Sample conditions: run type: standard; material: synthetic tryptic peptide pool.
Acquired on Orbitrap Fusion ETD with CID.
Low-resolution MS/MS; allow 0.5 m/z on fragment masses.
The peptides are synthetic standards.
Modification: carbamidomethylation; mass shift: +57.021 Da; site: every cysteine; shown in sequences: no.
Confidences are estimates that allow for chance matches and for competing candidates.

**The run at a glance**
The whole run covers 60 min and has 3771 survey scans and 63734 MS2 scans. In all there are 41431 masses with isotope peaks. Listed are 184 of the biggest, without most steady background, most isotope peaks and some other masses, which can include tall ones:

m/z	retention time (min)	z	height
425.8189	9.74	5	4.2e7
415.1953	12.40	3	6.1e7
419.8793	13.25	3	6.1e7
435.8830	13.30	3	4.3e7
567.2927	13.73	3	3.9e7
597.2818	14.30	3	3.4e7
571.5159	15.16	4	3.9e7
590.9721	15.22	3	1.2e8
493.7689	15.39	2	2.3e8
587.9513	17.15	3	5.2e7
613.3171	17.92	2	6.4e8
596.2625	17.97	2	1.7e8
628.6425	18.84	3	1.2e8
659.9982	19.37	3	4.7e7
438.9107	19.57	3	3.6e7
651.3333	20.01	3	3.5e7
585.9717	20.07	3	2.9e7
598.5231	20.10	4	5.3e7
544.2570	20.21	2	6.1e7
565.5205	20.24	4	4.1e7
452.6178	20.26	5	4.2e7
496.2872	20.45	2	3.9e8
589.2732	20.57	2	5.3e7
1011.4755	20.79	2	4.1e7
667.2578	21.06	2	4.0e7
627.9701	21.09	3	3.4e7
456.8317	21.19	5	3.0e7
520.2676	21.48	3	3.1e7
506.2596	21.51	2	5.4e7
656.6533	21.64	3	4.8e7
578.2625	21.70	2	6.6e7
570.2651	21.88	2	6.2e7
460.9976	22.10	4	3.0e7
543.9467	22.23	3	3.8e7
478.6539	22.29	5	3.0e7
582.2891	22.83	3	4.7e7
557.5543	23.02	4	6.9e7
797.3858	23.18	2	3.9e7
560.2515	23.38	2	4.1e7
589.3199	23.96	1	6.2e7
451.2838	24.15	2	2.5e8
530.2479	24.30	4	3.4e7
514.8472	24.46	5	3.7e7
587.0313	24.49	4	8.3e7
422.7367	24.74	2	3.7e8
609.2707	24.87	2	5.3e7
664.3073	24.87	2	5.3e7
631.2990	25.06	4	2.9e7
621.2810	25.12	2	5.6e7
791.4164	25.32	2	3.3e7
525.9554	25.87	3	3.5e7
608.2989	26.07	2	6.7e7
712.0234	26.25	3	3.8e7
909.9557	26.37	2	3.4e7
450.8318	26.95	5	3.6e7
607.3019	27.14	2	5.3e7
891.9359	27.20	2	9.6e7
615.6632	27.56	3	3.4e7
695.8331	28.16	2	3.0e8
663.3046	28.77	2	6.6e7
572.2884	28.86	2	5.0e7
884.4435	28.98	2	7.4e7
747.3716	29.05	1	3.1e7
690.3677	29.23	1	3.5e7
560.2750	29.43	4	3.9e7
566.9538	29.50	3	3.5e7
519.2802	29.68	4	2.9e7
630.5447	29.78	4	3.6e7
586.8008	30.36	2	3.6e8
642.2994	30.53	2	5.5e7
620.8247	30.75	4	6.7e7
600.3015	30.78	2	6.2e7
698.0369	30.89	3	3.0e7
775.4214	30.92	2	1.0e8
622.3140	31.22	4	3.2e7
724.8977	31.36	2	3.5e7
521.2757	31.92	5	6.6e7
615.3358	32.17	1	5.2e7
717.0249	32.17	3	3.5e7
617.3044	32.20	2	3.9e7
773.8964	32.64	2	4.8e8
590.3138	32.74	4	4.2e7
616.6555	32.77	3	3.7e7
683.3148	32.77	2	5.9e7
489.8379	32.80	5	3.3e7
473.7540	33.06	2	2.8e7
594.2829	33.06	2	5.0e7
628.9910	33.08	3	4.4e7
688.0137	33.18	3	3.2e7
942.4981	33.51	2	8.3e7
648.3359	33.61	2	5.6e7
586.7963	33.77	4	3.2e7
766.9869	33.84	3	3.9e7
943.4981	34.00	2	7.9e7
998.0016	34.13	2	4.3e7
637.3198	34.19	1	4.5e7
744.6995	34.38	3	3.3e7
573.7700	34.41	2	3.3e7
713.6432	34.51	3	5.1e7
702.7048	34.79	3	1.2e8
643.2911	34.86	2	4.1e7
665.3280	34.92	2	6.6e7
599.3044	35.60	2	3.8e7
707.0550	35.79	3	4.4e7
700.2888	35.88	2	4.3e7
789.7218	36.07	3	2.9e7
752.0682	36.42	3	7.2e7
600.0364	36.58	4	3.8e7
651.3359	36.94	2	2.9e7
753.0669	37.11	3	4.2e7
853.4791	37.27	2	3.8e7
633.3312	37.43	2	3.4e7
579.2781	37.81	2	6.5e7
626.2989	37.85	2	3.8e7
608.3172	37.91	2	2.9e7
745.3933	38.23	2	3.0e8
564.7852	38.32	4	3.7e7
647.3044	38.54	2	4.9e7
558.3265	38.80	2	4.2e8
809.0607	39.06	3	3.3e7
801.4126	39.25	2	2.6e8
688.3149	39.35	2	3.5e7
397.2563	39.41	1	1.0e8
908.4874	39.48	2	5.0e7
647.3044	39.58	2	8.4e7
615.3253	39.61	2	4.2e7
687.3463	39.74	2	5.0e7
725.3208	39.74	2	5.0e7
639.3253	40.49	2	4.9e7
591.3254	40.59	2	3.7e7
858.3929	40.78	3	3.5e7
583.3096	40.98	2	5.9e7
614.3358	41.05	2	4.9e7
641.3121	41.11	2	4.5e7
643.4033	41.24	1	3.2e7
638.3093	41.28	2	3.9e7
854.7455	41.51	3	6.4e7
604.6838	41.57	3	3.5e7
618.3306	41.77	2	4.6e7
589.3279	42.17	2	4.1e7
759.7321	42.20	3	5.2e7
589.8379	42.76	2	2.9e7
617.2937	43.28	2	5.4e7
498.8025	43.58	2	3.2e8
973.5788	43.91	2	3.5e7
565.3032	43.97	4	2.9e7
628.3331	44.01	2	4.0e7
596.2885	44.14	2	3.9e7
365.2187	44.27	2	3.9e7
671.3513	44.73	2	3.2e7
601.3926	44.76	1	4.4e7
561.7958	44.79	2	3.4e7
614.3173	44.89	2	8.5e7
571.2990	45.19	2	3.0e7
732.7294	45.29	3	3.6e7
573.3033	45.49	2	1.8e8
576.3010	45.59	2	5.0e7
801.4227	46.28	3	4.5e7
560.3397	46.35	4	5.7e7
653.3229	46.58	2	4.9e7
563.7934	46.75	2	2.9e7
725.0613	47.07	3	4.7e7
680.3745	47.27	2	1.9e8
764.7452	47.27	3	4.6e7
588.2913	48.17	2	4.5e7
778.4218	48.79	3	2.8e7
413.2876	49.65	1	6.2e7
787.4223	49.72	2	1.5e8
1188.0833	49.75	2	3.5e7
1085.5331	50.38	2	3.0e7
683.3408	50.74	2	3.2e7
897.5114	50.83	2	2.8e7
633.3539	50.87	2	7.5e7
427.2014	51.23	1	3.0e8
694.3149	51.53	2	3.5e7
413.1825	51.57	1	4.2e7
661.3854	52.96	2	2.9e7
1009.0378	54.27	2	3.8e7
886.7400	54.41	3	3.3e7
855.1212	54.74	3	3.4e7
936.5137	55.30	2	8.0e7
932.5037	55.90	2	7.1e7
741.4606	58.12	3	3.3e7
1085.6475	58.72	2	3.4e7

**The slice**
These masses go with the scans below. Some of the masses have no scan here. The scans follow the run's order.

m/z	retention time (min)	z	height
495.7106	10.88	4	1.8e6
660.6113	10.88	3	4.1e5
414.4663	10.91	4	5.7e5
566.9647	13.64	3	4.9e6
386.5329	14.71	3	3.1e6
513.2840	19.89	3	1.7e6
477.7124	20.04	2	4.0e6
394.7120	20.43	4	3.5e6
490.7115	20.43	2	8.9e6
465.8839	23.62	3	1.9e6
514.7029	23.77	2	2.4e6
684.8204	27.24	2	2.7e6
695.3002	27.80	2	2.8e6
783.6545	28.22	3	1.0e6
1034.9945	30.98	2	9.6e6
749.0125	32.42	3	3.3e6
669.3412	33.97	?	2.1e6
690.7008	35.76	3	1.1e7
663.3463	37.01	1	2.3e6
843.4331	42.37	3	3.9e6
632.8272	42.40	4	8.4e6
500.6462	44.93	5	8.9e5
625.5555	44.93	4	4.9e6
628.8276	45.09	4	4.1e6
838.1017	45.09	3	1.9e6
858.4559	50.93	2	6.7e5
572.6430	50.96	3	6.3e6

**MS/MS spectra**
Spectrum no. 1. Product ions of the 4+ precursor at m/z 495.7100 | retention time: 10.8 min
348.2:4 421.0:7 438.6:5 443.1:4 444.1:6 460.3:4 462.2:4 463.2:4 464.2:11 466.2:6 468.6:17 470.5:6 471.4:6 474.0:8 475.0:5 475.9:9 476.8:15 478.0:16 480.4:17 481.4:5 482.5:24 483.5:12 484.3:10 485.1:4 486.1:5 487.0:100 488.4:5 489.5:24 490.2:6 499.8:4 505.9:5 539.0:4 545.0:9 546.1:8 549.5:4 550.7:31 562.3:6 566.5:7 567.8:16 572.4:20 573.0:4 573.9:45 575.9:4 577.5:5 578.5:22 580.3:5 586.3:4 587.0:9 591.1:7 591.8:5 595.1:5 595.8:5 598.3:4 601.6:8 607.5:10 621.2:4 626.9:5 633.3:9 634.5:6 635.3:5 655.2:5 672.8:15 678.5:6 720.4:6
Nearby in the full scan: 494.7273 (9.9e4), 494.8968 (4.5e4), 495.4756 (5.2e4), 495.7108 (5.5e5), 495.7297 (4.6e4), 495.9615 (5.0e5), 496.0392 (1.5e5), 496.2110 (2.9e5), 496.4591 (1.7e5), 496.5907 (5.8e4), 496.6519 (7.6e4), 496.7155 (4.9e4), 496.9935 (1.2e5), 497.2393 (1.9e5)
First choice: CSSMTSHGSSHTSGVESGGK
Estimated probability: 0.99
Annotated peaks: 348.2 y(4), 633.3 y(7), 720.4 y(8), 578.5 y(18)^3, 607.5 y(19)^3, 466.2 b(4), 573.9 b(17)^3

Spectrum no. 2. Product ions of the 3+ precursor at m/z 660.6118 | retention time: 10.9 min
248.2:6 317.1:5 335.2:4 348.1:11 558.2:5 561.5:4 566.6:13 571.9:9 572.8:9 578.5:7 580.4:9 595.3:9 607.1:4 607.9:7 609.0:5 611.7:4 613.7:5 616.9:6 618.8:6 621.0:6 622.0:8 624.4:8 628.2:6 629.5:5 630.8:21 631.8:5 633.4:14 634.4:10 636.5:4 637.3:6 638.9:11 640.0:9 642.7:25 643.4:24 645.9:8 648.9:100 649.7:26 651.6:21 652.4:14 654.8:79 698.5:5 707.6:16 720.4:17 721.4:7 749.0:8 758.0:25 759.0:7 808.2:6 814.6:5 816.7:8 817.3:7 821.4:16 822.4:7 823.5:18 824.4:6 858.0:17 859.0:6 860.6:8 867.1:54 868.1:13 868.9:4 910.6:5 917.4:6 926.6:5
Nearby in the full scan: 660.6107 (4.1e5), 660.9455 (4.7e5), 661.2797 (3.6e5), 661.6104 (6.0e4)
The same neutral mass as scan 1, at another charge and at about the same time. Recurring here: scan 1's y(4), y(7) and y(8).
First choice: CSSMTSHGSSHTSGVESGGK
Estimated probability: 0.99
Annotated peaks: 348.1 y(4), 633.4 y(7), 720.4 y(8), 821.4 y(9), 595.3 y(13)^2, 707.6 y(15)^2, 758.0 y(16)^2, 823.5 y(17)^2, 867.1 y(18)^2, 910.6 y(19)^2, 248.2 b(2), 335.2 b(3), 580.4 b(11)^2, 630.8 b(12)^2, 816.7 b(16)^2, 858.0 y(18)-18^2, 654.8 precursor-18^3, 721.4 y(8) iso1, 822.4 y(9) iso1

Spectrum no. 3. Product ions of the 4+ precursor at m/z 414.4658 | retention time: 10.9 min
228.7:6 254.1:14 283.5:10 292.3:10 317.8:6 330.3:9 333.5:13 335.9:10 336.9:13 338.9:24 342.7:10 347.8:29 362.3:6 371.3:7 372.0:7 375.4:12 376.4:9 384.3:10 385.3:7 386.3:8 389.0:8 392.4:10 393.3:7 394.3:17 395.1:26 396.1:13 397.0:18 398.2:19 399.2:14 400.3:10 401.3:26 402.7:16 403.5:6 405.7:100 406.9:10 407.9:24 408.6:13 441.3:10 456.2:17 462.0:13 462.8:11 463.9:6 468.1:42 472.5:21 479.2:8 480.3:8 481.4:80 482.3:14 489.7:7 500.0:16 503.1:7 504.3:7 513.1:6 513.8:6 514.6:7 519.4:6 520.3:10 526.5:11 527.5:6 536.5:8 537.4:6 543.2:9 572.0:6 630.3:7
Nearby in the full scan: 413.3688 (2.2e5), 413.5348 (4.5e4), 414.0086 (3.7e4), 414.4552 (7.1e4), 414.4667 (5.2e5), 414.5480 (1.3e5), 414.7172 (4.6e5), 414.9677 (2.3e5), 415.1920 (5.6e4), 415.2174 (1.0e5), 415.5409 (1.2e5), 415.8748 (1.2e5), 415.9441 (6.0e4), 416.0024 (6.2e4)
First choice: PRPQSQPPHSSPSPR
Estimated probability: 0.99
Annotated peaks: 456.2 y(4), 543.2 y(5), 630.3 y(6), 384.3 y(7)^2, 481.4 y(9)^2, 468.1 y(13)^3, 479.2 b(4), 347.8 b(6)^2, 254.1 b(2) or y(2)-18

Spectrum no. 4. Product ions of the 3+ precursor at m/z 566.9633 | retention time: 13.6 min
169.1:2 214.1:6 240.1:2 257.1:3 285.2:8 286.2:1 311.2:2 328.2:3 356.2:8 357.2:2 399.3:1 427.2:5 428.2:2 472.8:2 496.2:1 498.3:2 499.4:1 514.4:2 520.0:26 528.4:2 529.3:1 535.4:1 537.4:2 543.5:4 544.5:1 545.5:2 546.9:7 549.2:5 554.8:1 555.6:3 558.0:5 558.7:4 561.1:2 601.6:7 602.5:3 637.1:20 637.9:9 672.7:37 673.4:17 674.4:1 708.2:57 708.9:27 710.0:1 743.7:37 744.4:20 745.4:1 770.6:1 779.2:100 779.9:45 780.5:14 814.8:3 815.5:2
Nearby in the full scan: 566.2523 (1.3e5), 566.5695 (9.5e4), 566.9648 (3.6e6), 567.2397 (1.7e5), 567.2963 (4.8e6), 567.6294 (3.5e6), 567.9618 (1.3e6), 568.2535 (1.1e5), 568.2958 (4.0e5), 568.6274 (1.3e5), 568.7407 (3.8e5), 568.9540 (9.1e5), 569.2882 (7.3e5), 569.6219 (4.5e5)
First choice: AAAAAAAEQQSSNGPVKK
Estimated probability: 0.99
Annotated peaks: 601.6 y(11)^2, 637.1 y(12)^2, 672.7 y(13)^2, 708.2 y(14)^2, 743.7 y(15)^2, 779.2 y(16)^2, 543.5 y(17)^3, 214.1 b(3), 285.2 b(4), 356.2 b(5), 427.2 b(6), 498.3 b(7), 328.2 a(5), 520.0 y(16)^3 or b(12)-18^2, 561.1 precursor-18^3, 357.2 b(5) iso1, 428.2 b(6) iso1

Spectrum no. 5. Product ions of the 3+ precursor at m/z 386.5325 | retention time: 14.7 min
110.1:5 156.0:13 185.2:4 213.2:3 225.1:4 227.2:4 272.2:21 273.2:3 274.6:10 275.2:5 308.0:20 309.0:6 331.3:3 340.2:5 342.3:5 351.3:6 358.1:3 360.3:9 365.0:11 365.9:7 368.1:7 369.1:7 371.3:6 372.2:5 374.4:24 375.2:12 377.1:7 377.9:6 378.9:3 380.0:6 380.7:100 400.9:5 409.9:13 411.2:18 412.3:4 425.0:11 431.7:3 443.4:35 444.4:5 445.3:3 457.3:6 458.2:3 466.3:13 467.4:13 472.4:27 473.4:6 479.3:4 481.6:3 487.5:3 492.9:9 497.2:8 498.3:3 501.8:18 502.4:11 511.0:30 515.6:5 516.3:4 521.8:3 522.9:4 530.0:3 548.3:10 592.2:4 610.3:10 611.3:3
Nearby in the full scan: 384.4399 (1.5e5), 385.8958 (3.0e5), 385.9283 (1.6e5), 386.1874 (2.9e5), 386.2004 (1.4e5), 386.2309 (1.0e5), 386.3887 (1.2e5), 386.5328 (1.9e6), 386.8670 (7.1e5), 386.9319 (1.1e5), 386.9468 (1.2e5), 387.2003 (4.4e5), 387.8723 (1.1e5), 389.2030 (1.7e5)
First choice: HSASNLHALAH
Estimated probability: 0.99
Annotated peaks: 156.0 y(1), 227.2 y(2), 340.2 y(3), 411.2 y(4), 548.3 y(5), 274.6 y(5)^2, 431.7 y(8)^2, 511.0 y(10)^2, 225.1 b(2), 497.2 b(5), 610.3 b(6), 374.4 b(7)^2, 409.9 b(8)^2, 466.3 b(9)^2, 492.9 b(10)-18^2, 501.8 b(10)^2 or y(10)-18^2, 380.7 precursor-18^3, 412.3 y(4) iso1, 498.3 b(5) iso1, 611.3 b(6) iso1

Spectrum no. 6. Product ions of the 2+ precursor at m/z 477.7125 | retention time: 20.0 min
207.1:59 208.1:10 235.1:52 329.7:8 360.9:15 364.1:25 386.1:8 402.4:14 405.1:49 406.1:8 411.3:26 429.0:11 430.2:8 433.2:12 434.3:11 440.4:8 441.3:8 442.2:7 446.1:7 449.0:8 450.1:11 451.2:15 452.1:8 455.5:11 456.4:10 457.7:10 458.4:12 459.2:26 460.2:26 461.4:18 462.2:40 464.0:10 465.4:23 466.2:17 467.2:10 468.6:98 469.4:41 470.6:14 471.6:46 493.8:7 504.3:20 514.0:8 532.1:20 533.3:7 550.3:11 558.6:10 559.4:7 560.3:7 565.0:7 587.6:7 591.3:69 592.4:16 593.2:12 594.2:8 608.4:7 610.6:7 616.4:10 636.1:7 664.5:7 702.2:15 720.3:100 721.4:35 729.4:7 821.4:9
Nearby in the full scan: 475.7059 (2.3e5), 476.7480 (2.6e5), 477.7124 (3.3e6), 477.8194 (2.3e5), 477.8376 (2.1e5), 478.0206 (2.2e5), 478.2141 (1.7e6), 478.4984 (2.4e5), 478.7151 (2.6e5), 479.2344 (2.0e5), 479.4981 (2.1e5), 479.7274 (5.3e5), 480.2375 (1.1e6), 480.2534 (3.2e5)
First choice: SFESVDRD
Estimated probability: 0.99
Annotated peaks: 405.1 y(3), 504.3 y(4), 591.3 y(5), 720.3 y(6), 235.1 b(2), 364.1 b(3), 451.2 b(4), 550.3 b(5), 821.4 b(7), 433.2 b(4)-18, 207.1 a(2), 468.6 precursor-18^2, 406.1 y(3) iso1, 592.4 y(5) iso1, 721.4 y(6) iso1

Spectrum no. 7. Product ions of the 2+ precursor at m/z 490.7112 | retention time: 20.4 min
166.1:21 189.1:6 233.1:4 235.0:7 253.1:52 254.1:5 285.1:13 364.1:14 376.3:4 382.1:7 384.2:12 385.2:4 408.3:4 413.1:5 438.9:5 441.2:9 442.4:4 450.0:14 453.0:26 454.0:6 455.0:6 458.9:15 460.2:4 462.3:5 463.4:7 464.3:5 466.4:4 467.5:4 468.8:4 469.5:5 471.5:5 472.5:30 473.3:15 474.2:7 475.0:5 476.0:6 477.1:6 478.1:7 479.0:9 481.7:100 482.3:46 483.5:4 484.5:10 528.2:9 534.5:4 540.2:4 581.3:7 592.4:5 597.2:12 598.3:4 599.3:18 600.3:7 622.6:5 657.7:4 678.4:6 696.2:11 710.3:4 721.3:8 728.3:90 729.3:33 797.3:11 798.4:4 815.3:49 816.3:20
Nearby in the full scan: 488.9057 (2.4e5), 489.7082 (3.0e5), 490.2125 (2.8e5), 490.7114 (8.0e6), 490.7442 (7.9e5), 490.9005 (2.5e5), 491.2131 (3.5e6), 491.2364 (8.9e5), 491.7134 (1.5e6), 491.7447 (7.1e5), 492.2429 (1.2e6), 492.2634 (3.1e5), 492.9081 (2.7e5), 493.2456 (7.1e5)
First choice: FHVGSAESM(ox)
Estimated probability: 0.99
Annotated peaks: 166.1 y(1), 253.1 y(2), 382.1 y(3), 453.0 y(4), 540.2 y(5), 597.2 y(6), 696.2 y(7), 285.1 b(2), 384.2 b(3), 441.2 b(4), 528.2 b(5), 599.3 b(6), 728.3 b(7), 815.3 b(8), 235.0 y(2)-18, 364.1 y(3)-18, 581.3 b(6)-18, 710.3 b(7)-18, 797.3 b(8)-18, 481.7 precursor-18^2, 385.2 b(3) iso1, 454.0 y(4) iso1, 598.3 y(6) iso1, 600.3 b(6) iso1, 729.3 b(7) iso1, 798.4 b(8)-18 iso1, 816.3 b(8) iso1

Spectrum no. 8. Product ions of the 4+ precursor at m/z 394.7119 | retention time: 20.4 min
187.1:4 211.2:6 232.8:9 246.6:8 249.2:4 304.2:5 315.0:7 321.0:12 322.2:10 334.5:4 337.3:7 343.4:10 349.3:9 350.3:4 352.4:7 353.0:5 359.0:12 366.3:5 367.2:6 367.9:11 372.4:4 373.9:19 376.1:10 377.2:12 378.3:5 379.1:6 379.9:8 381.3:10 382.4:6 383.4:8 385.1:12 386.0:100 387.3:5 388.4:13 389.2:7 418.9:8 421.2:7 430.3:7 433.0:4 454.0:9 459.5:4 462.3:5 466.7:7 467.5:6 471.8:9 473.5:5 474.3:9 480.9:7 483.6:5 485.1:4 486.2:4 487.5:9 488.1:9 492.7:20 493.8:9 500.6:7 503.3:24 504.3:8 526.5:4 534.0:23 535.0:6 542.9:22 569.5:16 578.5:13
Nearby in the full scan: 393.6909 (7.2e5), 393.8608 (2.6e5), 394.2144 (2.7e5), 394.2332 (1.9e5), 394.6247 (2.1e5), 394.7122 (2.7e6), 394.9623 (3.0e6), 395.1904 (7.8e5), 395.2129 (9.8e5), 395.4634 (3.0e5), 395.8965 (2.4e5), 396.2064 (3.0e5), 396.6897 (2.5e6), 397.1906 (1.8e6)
First choice: PSHVATEHTLNTLR
Estimated probability: 0.99
Annotated peaks: 503.3 y(4), 542.9 y(9)^2, 578.5 y(10)^2, 386.0 y(10)^3, 474.3 b(5)-18, 504.3 y(4) iso1

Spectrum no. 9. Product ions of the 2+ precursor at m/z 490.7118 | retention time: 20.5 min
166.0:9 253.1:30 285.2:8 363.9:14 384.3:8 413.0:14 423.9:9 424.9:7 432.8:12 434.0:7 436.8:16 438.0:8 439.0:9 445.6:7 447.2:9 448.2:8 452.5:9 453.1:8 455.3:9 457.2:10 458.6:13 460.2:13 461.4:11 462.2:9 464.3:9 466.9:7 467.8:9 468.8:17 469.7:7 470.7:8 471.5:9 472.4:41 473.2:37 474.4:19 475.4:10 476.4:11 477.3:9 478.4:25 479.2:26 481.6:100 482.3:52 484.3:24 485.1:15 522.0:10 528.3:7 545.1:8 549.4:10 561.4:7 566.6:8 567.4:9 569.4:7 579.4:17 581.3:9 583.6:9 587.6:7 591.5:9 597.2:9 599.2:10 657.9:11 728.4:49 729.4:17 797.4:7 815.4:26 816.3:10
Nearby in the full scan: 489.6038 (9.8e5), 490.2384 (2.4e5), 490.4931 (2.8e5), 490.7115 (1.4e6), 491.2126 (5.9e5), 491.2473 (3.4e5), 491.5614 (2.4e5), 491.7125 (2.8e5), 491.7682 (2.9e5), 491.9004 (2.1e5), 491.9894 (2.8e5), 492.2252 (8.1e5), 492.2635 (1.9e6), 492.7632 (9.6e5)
The same precursor as scan 7 and at about the same time. The peaks in common include that scan's b(5), b(6), b(7), b(8), y(1), y(2), y(4) and y(6).
First choice: FHVGSAESM(ox)
Estimated probability: 0.99
Annotated peaks: 166.0 y(1), 253.1 y(2), 453.1 y(4), 597.2 y(6), 285.2 b(2), 384.3 b(3), 528.3 b(5), 599.2 b(6), 728.4 b(7), 815.4 b(8), 581.3 b(6)-18, 797.4 b(8)-18, 481.6 precursor-18^2, 729.4 b(7) iso1, 816.3 b(8) iso1

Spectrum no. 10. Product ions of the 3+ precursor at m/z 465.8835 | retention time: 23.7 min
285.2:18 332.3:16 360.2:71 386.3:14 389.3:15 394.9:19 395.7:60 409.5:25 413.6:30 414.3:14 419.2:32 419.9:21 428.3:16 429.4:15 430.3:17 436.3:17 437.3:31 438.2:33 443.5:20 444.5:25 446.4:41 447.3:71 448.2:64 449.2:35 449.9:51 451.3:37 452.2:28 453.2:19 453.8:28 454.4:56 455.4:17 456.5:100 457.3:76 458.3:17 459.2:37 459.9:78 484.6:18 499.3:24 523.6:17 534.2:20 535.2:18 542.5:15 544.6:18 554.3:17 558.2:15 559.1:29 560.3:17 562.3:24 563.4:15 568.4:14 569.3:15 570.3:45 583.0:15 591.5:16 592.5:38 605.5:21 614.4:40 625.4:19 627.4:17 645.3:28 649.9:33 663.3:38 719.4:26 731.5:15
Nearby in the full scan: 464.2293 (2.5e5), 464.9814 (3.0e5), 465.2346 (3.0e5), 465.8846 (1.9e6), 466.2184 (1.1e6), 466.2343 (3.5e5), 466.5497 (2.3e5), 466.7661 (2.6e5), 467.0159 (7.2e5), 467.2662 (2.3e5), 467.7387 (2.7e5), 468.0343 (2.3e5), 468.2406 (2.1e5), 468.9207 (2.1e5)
First choice: not identified

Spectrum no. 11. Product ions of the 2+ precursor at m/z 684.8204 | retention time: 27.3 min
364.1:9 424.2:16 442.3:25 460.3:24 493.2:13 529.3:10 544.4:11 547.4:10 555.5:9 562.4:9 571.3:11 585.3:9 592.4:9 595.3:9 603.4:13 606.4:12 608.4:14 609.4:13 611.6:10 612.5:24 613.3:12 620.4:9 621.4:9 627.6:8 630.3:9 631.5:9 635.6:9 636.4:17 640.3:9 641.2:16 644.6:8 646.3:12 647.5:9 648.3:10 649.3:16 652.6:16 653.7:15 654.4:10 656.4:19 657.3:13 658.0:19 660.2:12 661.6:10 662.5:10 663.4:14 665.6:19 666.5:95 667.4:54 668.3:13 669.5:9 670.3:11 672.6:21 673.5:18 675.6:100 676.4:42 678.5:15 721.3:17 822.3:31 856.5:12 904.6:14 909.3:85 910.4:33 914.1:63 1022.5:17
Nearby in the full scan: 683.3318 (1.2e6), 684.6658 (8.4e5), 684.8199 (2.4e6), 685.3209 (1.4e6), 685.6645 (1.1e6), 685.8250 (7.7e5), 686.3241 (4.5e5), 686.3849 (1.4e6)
First choice: SGTTLSTDLECGK
Estimated probability: 0.99
Annotated peaks: 364.1 y(3), 493.2 y(4), 606.4 y(5), 721.3 y(6), 822.3 y(7), 909.3 y(8), 1022.5 y(9), 562.4 y(10)^2, 460.3 b(5), 648.3 b(7), 442.3 b(5)-18, 529.3 b(6)-18, 630.3 b(7)-18, 675.6 precursor-18^2, 910.4 y(8) iso1

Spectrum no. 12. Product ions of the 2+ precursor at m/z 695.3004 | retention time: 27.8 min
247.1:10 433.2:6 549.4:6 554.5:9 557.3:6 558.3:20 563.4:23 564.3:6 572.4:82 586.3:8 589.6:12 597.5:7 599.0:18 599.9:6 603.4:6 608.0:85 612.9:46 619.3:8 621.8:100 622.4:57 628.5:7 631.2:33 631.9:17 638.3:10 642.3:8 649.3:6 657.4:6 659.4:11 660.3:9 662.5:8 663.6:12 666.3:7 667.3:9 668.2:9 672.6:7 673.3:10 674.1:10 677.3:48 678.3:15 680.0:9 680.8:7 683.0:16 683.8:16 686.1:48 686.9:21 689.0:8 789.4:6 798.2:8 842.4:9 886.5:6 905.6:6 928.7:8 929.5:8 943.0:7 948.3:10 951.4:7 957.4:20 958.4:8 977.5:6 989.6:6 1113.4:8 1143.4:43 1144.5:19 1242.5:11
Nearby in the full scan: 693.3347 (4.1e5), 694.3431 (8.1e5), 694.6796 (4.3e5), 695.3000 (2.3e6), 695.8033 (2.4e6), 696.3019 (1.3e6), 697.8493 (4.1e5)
First choice: AGPSEDREDWVE
Estimated probability: 0.99
Annotated peaks: 247.1 y(2), 433.2 y(3), 677.3 y(5), 948.3 y(7), 631.2 y(10)^2, 557.3 b(6), 842.4 b(8), 957.4 b(9), 1143.4 b(10), 572.4 b(10)^2, 1242.5 b(11), 621.8 b(11)^2, 686.1 precursor-18^2, 678.3 y(5) iso1, 958.4 b(9) iso1, 1144.5 b(10) iso1

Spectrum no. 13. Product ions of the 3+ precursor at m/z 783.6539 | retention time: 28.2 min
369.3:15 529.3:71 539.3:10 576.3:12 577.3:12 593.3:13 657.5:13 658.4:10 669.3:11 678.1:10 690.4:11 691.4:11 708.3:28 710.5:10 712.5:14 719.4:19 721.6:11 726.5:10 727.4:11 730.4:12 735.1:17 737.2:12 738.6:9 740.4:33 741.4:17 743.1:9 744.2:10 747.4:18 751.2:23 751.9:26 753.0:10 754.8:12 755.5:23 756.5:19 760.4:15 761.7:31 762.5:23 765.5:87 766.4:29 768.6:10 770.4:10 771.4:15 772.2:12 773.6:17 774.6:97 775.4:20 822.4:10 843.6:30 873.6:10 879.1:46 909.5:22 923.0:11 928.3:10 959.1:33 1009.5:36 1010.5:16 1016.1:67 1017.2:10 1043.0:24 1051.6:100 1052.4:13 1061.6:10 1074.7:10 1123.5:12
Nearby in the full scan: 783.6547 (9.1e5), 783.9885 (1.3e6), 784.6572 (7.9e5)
First choice: SCANCAENEEGCTPLHLACR
Estimated probability: 0.90
Annotated peaks: 657.5 y(11)^2, 843.6 y(14)^2, 879.1 y(15)^2, 959.1 y(16)^2, 1016.1 y(17)^2, 1051.6 y(18)^2, 593.3 b(5) or y(10)^2

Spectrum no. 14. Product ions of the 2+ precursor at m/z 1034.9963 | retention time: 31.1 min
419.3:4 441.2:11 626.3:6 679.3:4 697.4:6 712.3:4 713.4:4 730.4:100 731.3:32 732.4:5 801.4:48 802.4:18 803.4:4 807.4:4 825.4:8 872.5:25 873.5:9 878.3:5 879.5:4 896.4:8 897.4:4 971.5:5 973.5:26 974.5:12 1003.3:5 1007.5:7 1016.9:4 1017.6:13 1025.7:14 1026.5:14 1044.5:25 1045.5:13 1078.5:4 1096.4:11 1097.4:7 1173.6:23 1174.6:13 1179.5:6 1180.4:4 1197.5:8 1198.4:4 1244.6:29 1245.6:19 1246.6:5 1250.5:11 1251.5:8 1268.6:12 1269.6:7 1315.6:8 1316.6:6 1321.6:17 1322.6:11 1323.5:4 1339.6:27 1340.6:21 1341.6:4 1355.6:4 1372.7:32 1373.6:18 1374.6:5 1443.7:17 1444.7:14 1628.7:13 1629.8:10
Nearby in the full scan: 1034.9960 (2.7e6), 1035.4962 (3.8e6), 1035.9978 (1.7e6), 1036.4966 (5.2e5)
First choice: PLDDGQAGAAEATAAPTLEDR
Estimated probability: 0.98
Annotated peaks: 419.3 y(3), 730.4 y(6), 801.4 y(7), 872.5 y(8), 973.5 y(9), 1044.5 y(10), 1173.6 y(11), 1244.6 y(12), 1315.6 y(13), 1372.7 y(14), 1443.7 y(15), 1628.7 y(17), 441.2 b(4), 626.3 b(6), 697.4 b(7), 825.4 b(9), 896.4 b(10), 1096.4 b(12), 1197.5 b(13), 1268.6 b(14), 1339.6 b(15), 712.3 y(6)-18, 1355.6 y(14)-17, 679.3 b(7)-18, 807.4 b(9)-18, 878.3 b(10)-18, 1007.5 b(11)-18, 1078.5 b(12)-18, 1179.5 b(13)-18, 1250.5 b(14)-18, 1321.6 b(15)-18, 1025.7 precursor-18^2, 731.3 y(6) iso1, 802.4 y(7) iso1, 873.5 y(8) iso1, 897.4 b(10) iso1, 974.5 y(9) iso1, 1045.5 y(10) iso1, 1097.4 b(12) iso1, 1174.6 y(11) iso1, 1198.4 b(13) iso1, 1245.6 y(12) iso1, 1269.6 b(14) iso1, 1316.6 y(13) iso1, 1340.6 b(15) iso1, 1373.6 y(14) iso1, 1444.7 y(15) iso1, 1629.8 y(17) iso1

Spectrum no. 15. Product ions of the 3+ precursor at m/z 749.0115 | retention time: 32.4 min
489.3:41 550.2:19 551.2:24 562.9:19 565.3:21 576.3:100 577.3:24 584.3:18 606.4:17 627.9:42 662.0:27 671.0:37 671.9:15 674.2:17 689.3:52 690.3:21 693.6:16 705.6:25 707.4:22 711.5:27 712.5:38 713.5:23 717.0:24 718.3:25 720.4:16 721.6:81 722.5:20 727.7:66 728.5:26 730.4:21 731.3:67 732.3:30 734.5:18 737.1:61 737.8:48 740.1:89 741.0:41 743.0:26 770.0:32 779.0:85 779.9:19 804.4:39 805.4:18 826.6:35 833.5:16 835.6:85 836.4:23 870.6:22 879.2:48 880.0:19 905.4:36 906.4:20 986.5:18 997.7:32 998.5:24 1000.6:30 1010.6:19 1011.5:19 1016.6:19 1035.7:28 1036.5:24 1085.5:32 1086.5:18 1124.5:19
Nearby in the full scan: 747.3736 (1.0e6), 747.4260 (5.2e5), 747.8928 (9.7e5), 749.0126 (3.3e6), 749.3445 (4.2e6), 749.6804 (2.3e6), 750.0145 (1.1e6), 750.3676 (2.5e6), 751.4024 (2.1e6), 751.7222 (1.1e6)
First choice: LDTHQVSDDLSETDISNEAR
Estimated probability: 0.99
Annotated peaks: 489.3 y(4), 576.3 y(5), 689.3 y(6), 804.4 y(7), 905.4 y(8), 1124.5 b(10), 562.9 b(10)^2, 606.4 b(11)^2, 671.0 b(12)^2, 721.6 b(13)^2, 779.0 b(14)^2, 835.6 b(15)^2, 879.2 b(16)^2, 1000.6 b(18)^2, 690.3 y(6) iso1, 805.4 y(7) iso1, 906.4 y(8) iso1

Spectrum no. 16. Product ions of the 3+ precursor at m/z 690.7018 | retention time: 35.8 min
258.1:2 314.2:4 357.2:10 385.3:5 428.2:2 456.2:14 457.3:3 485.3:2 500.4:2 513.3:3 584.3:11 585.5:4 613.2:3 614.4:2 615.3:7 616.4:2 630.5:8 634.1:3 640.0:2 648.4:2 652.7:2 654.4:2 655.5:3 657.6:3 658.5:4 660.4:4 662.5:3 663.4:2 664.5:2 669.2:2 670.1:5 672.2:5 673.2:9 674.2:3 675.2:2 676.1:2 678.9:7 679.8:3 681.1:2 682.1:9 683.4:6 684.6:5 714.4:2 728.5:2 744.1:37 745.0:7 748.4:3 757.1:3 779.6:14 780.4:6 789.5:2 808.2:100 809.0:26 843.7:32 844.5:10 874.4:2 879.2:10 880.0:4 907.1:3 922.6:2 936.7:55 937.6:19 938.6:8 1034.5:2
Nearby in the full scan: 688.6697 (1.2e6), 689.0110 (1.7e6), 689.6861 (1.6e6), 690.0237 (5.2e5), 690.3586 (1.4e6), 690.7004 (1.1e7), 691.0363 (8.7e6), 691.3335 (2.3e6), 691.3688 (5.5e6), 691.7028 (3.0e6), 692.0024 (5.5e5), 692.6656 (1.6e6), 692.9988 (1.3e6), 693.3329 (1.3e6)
First choice: VVDAAGAVKPQCCVDIVIR
Estimated probability: 0.99
Annotated peaks: 500.4 y(4), 714.4 y(6), 874.4 y(7), 1034.5 y(8), 630.5 y(10)^2, 744.1 y(12)^2, 779.6 y(13)^2, 808.2 y(14)^2, 843.7 y(15)^2, 879.2 y(16)^2, 936.7 y(17)^2, 314.2 b(3), 385.3 b(4), 456.2 b(5), 513.3 b(6), 584.3 b(7), 683.4 b(8), 678.9 b(13)^2, 357.2 a(4), 457.3 b(5) iso1, 585.5 b(7) iso1

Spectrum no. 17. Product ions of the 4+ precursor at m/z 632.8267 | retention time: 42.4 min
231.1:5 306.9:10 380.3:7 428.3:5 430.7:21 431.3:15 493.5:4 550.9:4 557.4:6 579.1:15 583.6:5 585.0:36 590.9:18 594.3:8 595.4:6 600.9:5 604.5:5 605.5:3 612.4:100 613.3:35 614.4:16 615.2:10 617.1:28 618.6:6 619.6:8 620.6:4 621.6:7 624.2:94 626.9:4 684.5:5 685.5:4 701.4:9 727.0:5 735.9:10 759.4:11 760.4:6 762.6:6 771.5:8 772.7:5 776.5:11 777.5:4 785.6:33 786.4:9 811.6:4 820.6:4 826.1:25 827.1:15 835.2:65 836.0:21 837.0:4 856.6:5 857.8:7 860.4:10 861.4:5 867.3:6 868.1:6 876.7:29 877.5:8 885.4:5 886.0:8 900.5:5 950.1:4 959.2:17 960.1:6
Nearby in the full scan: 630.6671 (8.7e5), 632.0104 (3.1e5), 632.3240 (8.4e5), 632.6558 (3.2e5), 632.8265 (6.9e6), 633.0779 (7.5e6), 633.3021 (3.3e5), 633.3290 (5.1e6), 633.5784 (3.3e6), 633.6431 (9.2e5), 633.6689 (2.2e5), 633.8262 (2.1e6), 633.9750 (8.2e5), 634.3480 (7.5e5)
First choice: ENKEEELIDKLEVVTM(ox)PSPSPK
Estimated probability: 0.99
Annotated peaks: 428.3 y(4), 612.4 y(6), 860.4 y(8), 430.7 y(8)^2, 735.9 b(12)^2, 785.6 b(13)^2, 835.2 b(14)^2, 959.2 b(16)^2, 701.4 b(18)^3, 776.5 b(13)-18^2, 826.1 b(14)-18^2, 306.9 y(6)^2 or b(5)-18^2, 590.9 y(16)^3 or b(15)^3, 759.4 y(7) or b(6), 876.7 b(15)-18^2 or y(16)-18^2, 613.3 y(6) iso1, 861.4 y(8) iso1

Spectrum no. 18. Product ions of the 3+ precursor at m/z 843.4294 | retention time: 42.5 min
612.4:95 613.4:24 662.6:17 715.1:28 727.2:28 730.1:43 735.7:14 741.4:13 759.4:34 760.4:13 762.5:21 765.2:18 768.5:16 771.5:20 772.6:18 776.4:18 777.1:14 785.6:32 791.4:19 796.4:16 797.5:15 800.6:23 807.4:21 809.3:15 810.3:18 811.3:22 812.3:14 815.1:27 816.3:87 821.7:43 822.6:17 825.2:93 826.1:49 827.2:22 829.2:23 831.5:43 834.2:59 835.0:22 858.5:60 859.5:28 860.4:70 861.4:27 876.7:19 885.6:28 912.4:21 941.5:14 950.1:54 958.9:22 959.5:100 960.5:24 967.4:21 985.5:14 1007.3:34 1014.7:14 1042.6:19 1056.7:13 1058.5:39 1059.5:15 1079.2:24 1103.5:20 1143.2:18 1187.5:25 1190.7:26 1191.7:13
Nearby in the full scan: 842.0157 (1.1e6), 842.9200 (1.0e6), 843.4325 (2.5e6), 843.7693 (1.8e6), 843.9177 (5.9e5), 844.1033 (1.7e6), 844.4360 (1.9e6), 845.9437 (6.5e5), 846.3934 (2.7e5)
Same neutral mass as scan 17, at another charge and at about the same time. Shared peaks include scan 17's b(13)^2, y(6) and y(8).
First choice: ENKEEELIDKLEVVTM(ox)PSPSPK
Estimated probability: 0.99
Annotated peaks: 612.4 y(6), 759.4 y(7), 860.4 y(8), 959.5 y(9), 1058.5 y(10), 1187.5 y(11), 715.1 y(13)^2, 829.2 y(15)^2, 950.1 y(17)^2, 1014.7 y(18)^2, 1079.2 y(19)^2, 985.5 b(8), 785.6 b(13)^2, 885.6 y(16)^2 or b(15)^2, 1143.2 y(20)^2 or b(20)^2, 613.4 y(6) iso1, 760.4 y(7) iso1, 861.4 y(8) iso1, 960.5 y(9) iso1, 1059.5 y(10) iso1

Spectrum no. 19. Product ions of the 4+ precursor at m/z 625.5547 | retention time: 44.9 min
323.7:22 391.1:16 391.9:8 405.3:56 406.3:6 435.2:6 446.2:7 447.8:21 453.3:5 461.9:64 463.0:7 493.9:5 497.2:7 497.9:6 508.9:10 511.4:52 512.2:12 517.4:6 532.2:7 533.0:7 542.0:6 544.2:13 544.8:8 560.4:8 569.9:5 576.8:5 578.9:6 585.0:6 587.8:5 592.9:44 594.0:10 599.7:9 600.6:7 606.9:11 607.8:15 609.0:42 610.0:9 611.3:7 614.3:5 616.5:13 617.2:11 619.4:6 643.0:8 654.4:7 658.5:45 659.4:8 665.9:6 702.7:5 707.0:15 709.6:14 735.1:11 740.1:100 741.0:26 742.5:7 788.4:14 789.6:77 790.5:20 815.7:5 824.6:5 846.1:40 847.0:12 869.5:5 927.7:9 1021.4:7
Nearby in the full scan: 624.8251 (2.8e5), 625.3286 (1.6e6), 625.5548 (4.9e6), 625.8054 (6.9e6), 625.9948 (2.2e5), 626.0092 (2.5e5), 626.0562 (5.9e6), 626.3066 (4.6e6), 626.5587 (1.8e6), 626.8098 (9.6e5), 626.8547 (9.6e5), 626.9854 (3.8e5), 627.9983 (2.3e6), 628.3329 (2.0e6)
First choice: HCPHNYLVYVEAFSQHAITGR
Estimated probability: 0.99
Annotated peaks: 446.2 y(4), 517.4 y(5), 654.4 y(6), 869.5 y(8), 508.9 y(9)^2, 609.0 y(11)^2, 658.5 y(12)^2, 740.1 y(13)^2, 789.6 y(14)^2, 846.1 y(15)^2, 927.7 y(16)^2, 735.1 y(19)^3, 788.4 y(20)^3, 532.2 b(4), 323.7 b(5)^2, 405.3 b(6)^2, 461.9 b(7)^2, 1021.4 b(8), 511.4 b(8)^2, 592.9 b(9)^2, 707.0 b(11)^2, 742.5 b(12)^2, 544.2 y(10)^2 or b(13)^3

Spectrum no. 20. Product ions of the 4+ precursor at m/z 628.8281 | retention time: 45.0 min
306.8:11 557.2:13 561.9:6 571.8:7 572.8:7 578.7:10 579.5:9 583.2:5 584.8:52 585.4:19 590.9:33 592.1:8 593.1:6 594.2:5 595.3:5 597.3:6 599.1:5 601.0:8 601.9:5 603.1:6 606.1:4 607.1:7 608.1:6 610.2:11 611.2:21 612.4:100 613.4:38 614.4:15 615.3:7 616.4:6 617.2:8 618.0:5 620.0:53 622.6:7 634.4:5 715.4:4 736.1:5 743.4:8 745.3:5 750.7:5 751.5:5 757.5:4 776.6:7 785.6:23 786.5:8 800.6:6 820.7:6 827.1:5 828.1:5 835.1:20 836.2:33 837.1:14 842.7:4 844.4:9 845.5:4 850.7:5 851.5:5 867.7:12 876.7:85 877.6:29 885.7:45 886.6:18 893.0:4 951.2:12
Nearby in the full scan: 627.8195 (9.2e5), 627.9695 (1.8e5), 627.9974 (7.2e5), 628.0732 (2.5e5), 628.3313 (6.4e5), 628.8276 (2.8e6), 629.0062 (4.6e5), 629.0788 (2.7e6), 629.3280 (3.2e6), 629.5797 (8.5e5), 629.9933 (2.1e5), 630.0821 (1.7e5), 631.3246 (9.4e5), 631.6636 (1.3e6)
Against scan 18, the neutral mass is about 15.98 Da lighter. Recurring here: that scan's b(13)^2 and y(6). Shifted by that mass: that scan's y(7) to 743.4, y(8) to 844.4.
First choice: ENKEEELIDKLEVVTMPSPSPK
Estimated probability: 0.90
Annotated peaks: 612.4 y(6), 743.4 y(7), 844.4 y(8), 585.4 y(16)^3, 736.1 b(12)^2, 785.6 b(13)^2, 835.1 b(14)^2, 557.2 b(14)^3, 885.7 b(15)^2, 590.9 b(15)^3, 951.2 b(16)^2, 595.3 y(6)-17, 876.7 b(15)-18^2, 306.8 y(6)^2 or b(5)-18^2, 613.4 y(6) iso1, 845.5 y(8) iso1

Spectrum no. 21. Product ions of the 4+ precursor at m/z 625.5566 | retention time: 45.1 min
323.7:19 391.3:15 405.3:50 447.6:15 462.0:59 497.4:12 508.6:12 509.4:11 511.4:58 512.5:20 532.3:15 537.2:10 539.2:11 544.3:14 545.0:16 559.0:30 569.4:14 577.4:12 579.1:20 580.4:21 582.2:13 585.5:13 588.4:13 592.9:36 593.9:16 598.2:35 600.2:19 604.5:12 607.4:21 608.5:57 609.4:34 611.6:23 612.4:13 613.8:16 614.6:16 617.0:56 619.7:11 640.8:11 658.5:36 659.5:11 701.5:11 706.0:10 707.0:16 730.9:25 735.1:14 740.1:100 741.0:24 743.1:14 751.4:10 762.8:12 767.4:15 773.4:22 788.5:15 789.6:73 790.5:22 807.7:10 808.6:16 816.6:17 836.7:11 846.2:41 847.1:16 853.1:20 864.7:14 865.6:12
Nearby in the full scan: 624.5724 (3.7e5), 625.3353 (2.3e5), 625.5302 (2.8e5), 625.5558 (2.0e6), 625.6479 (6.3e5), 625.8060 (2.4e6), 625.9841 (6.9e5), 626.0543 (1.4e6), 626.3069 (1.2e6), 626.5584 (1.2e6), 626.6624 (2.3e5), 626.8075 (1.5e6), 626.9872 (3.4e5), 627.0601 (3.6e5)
The same precursor as scan 19 and at about the same time. Recurring here: scan 19's b(7)^2, b(8)^2, b(9)^2, b(11)^2, y(12)^2, y(13)^2, y(14)^2 and y(15)^2.
First choice: HCPHNYLVYVEAFSQHAITGR
Estimated probability: 0.99
Annotated peaks: 658.5 y(12)^2, 740.1 y(13)^2, 789.6 y(14)^2, 846.2 y(15)^2, 532.3 b(4), 405.3 b(6)^2, 462.0 b(7)^2, 511.4 b(8)^2, 592.9 b(9)^2, 707.0 b(11)^2, 544.3 y(10)^2 or b(13)^3

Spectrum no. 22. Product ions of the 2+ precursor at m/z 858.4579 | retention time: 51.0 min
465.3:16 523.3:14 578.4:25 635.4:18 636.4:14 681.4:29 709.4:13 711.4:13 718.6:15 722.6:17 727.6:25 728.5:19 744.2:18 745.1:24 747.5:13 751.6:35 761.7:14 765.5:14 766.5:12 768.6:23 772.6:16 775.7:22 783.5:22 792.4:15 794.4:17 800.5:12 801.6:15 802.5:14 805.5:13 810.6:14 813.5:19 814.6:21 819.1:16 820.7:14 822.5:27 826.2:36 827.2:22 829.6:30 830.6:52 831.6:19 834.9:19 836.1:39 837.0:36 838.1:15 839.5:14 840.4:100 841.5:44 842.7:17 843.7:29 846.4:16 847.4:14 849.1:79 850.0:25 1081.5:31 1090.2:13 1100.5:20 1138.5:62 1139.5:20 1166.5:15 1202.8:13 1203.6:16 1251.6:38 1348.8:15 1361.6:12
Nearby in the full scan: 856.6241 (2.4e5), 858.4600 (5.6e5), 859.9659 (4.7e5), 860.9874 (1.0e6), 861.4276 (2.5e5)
First choice: LTHLLGPDWLLDVSH
Estimated probability: 0.60
Close rivals: GAREVLTLQLGHFAGF 0.05
The evidence is split between these peptides.
Annotated peaks under the best match: 1081.5 y(9), 1138.5 y(10), 1251.6 y(11), 751.6 y(13)^2, 465.3 b(4), 578.4 b(5), 635.4 b(6), 849.1 precursor-18^2, 1139.5 y(10) iso1

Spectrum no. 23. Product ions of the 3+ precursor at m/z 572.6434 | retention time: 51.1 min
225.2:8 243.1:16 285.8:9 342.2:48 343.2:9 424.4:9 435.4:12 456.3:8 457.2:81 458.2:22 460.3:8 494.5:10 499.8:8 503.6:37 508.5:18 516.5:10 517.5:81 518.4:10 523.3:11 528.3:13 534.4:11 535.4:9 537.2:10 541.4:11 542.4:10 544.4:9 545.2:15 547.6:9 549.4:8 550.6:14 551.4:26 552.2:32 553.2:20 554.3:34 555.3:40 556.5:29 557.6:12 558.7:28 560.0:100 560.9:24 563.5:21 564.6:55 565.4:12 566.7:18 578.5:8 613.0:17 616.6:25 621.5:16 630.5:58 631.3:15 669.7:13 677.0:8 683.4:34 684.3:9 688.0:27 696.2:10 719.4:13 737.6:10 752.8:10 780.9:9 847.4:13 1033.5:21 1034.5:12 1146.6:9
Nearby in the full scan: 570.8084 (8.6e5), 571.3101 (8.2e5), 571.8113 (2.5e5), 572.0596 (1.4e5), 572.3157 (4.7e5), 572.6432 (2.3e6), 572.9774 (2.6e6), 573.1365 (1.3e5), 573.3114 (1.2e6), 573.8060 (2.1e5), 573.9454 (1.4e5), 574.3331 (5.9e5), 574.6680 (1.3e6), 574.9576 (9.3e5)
First choice: LTHLLGPDWLLDVSH
Estimated probability: 0.99
Annotated peaks: 243.1 y(2), 342.2 y(3), 457.2 y(4), 285.8 y(5)^2, 683.4 y(6), 435.4 y(7)^2, 541.4 y(9)^2, 578.5 b(5), 847.4 b(8), 424.4 b(8)^2, 1033.5 b(9), 517.5 b(9)^2, 1146.6 b(10), 630.5 b(11)^2, 688.0 b(12)^2, 737.6 b(13)^2, 780.9 b(14)^2, 225.2 y(2)-18, 552.2 y(5)-18, 508.5 b(9)-18^2, 621.5 b(11)-18^2, 566.7 precursor-18^3, 458.2 y(4) iso1, 684.3 y(6) iso1, 1034.5 b(9) iso1

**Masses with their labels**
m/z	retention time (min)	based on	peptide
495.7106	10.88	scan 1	CSSMTSHGSSHTSGVESGGK
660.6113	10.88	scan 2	CSSMTSHGSSHTSGVESGGK
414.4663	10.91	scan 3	PRPQSQPPHSSPSPR
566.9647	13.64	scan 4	AAAAAAAEQQSSNGPVKK
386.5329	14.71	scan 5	HSASNLHALAH
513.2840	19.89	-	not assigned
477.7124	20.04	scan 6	SFESVDRD
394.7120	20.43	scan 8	PSHVATEHTLNTLR
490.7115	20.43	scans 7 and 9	FHVGSAESM(ox)
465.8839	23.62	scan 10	not assigned
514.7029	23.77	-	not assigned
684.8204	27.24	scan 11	SGTTLSTDLECGK
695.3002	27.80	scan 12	AGPSEDREDWVE
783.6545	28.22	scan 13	SCANCAENEEGCTPLHLACR
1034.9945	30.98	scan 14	PLDDGQAGAAEATAAPTLEDR
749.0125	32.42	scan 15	LDTHQVSDDLSETDISNEAR
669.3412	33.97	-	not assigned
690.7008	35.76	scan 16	VVDAAGAVKPQCCVDIVIR
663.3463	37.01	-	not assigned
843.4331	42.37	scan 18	ENKEEELIDKLEVVTM(ox)PSPSPK
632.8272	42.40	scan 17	ENKEEELIDKLEVVTM(ox)PSPSPK
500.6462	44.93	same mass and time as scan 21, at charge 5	HCPHNYLVYVEAFSQHAITGR
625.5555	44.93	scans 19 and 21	HCPHNYLVYVEAFSQHAITGR
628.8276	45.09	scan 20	ENKEEELIDKLEVVTMPSPSPK
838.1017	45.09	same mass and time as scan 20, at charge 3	ENKEEELIDKLEVVTMPSPSPK
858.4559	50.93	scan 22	LTHLLGPDWLLDVSH (uncertain)
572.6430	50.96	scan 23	LTHLLGPDWLLDVSH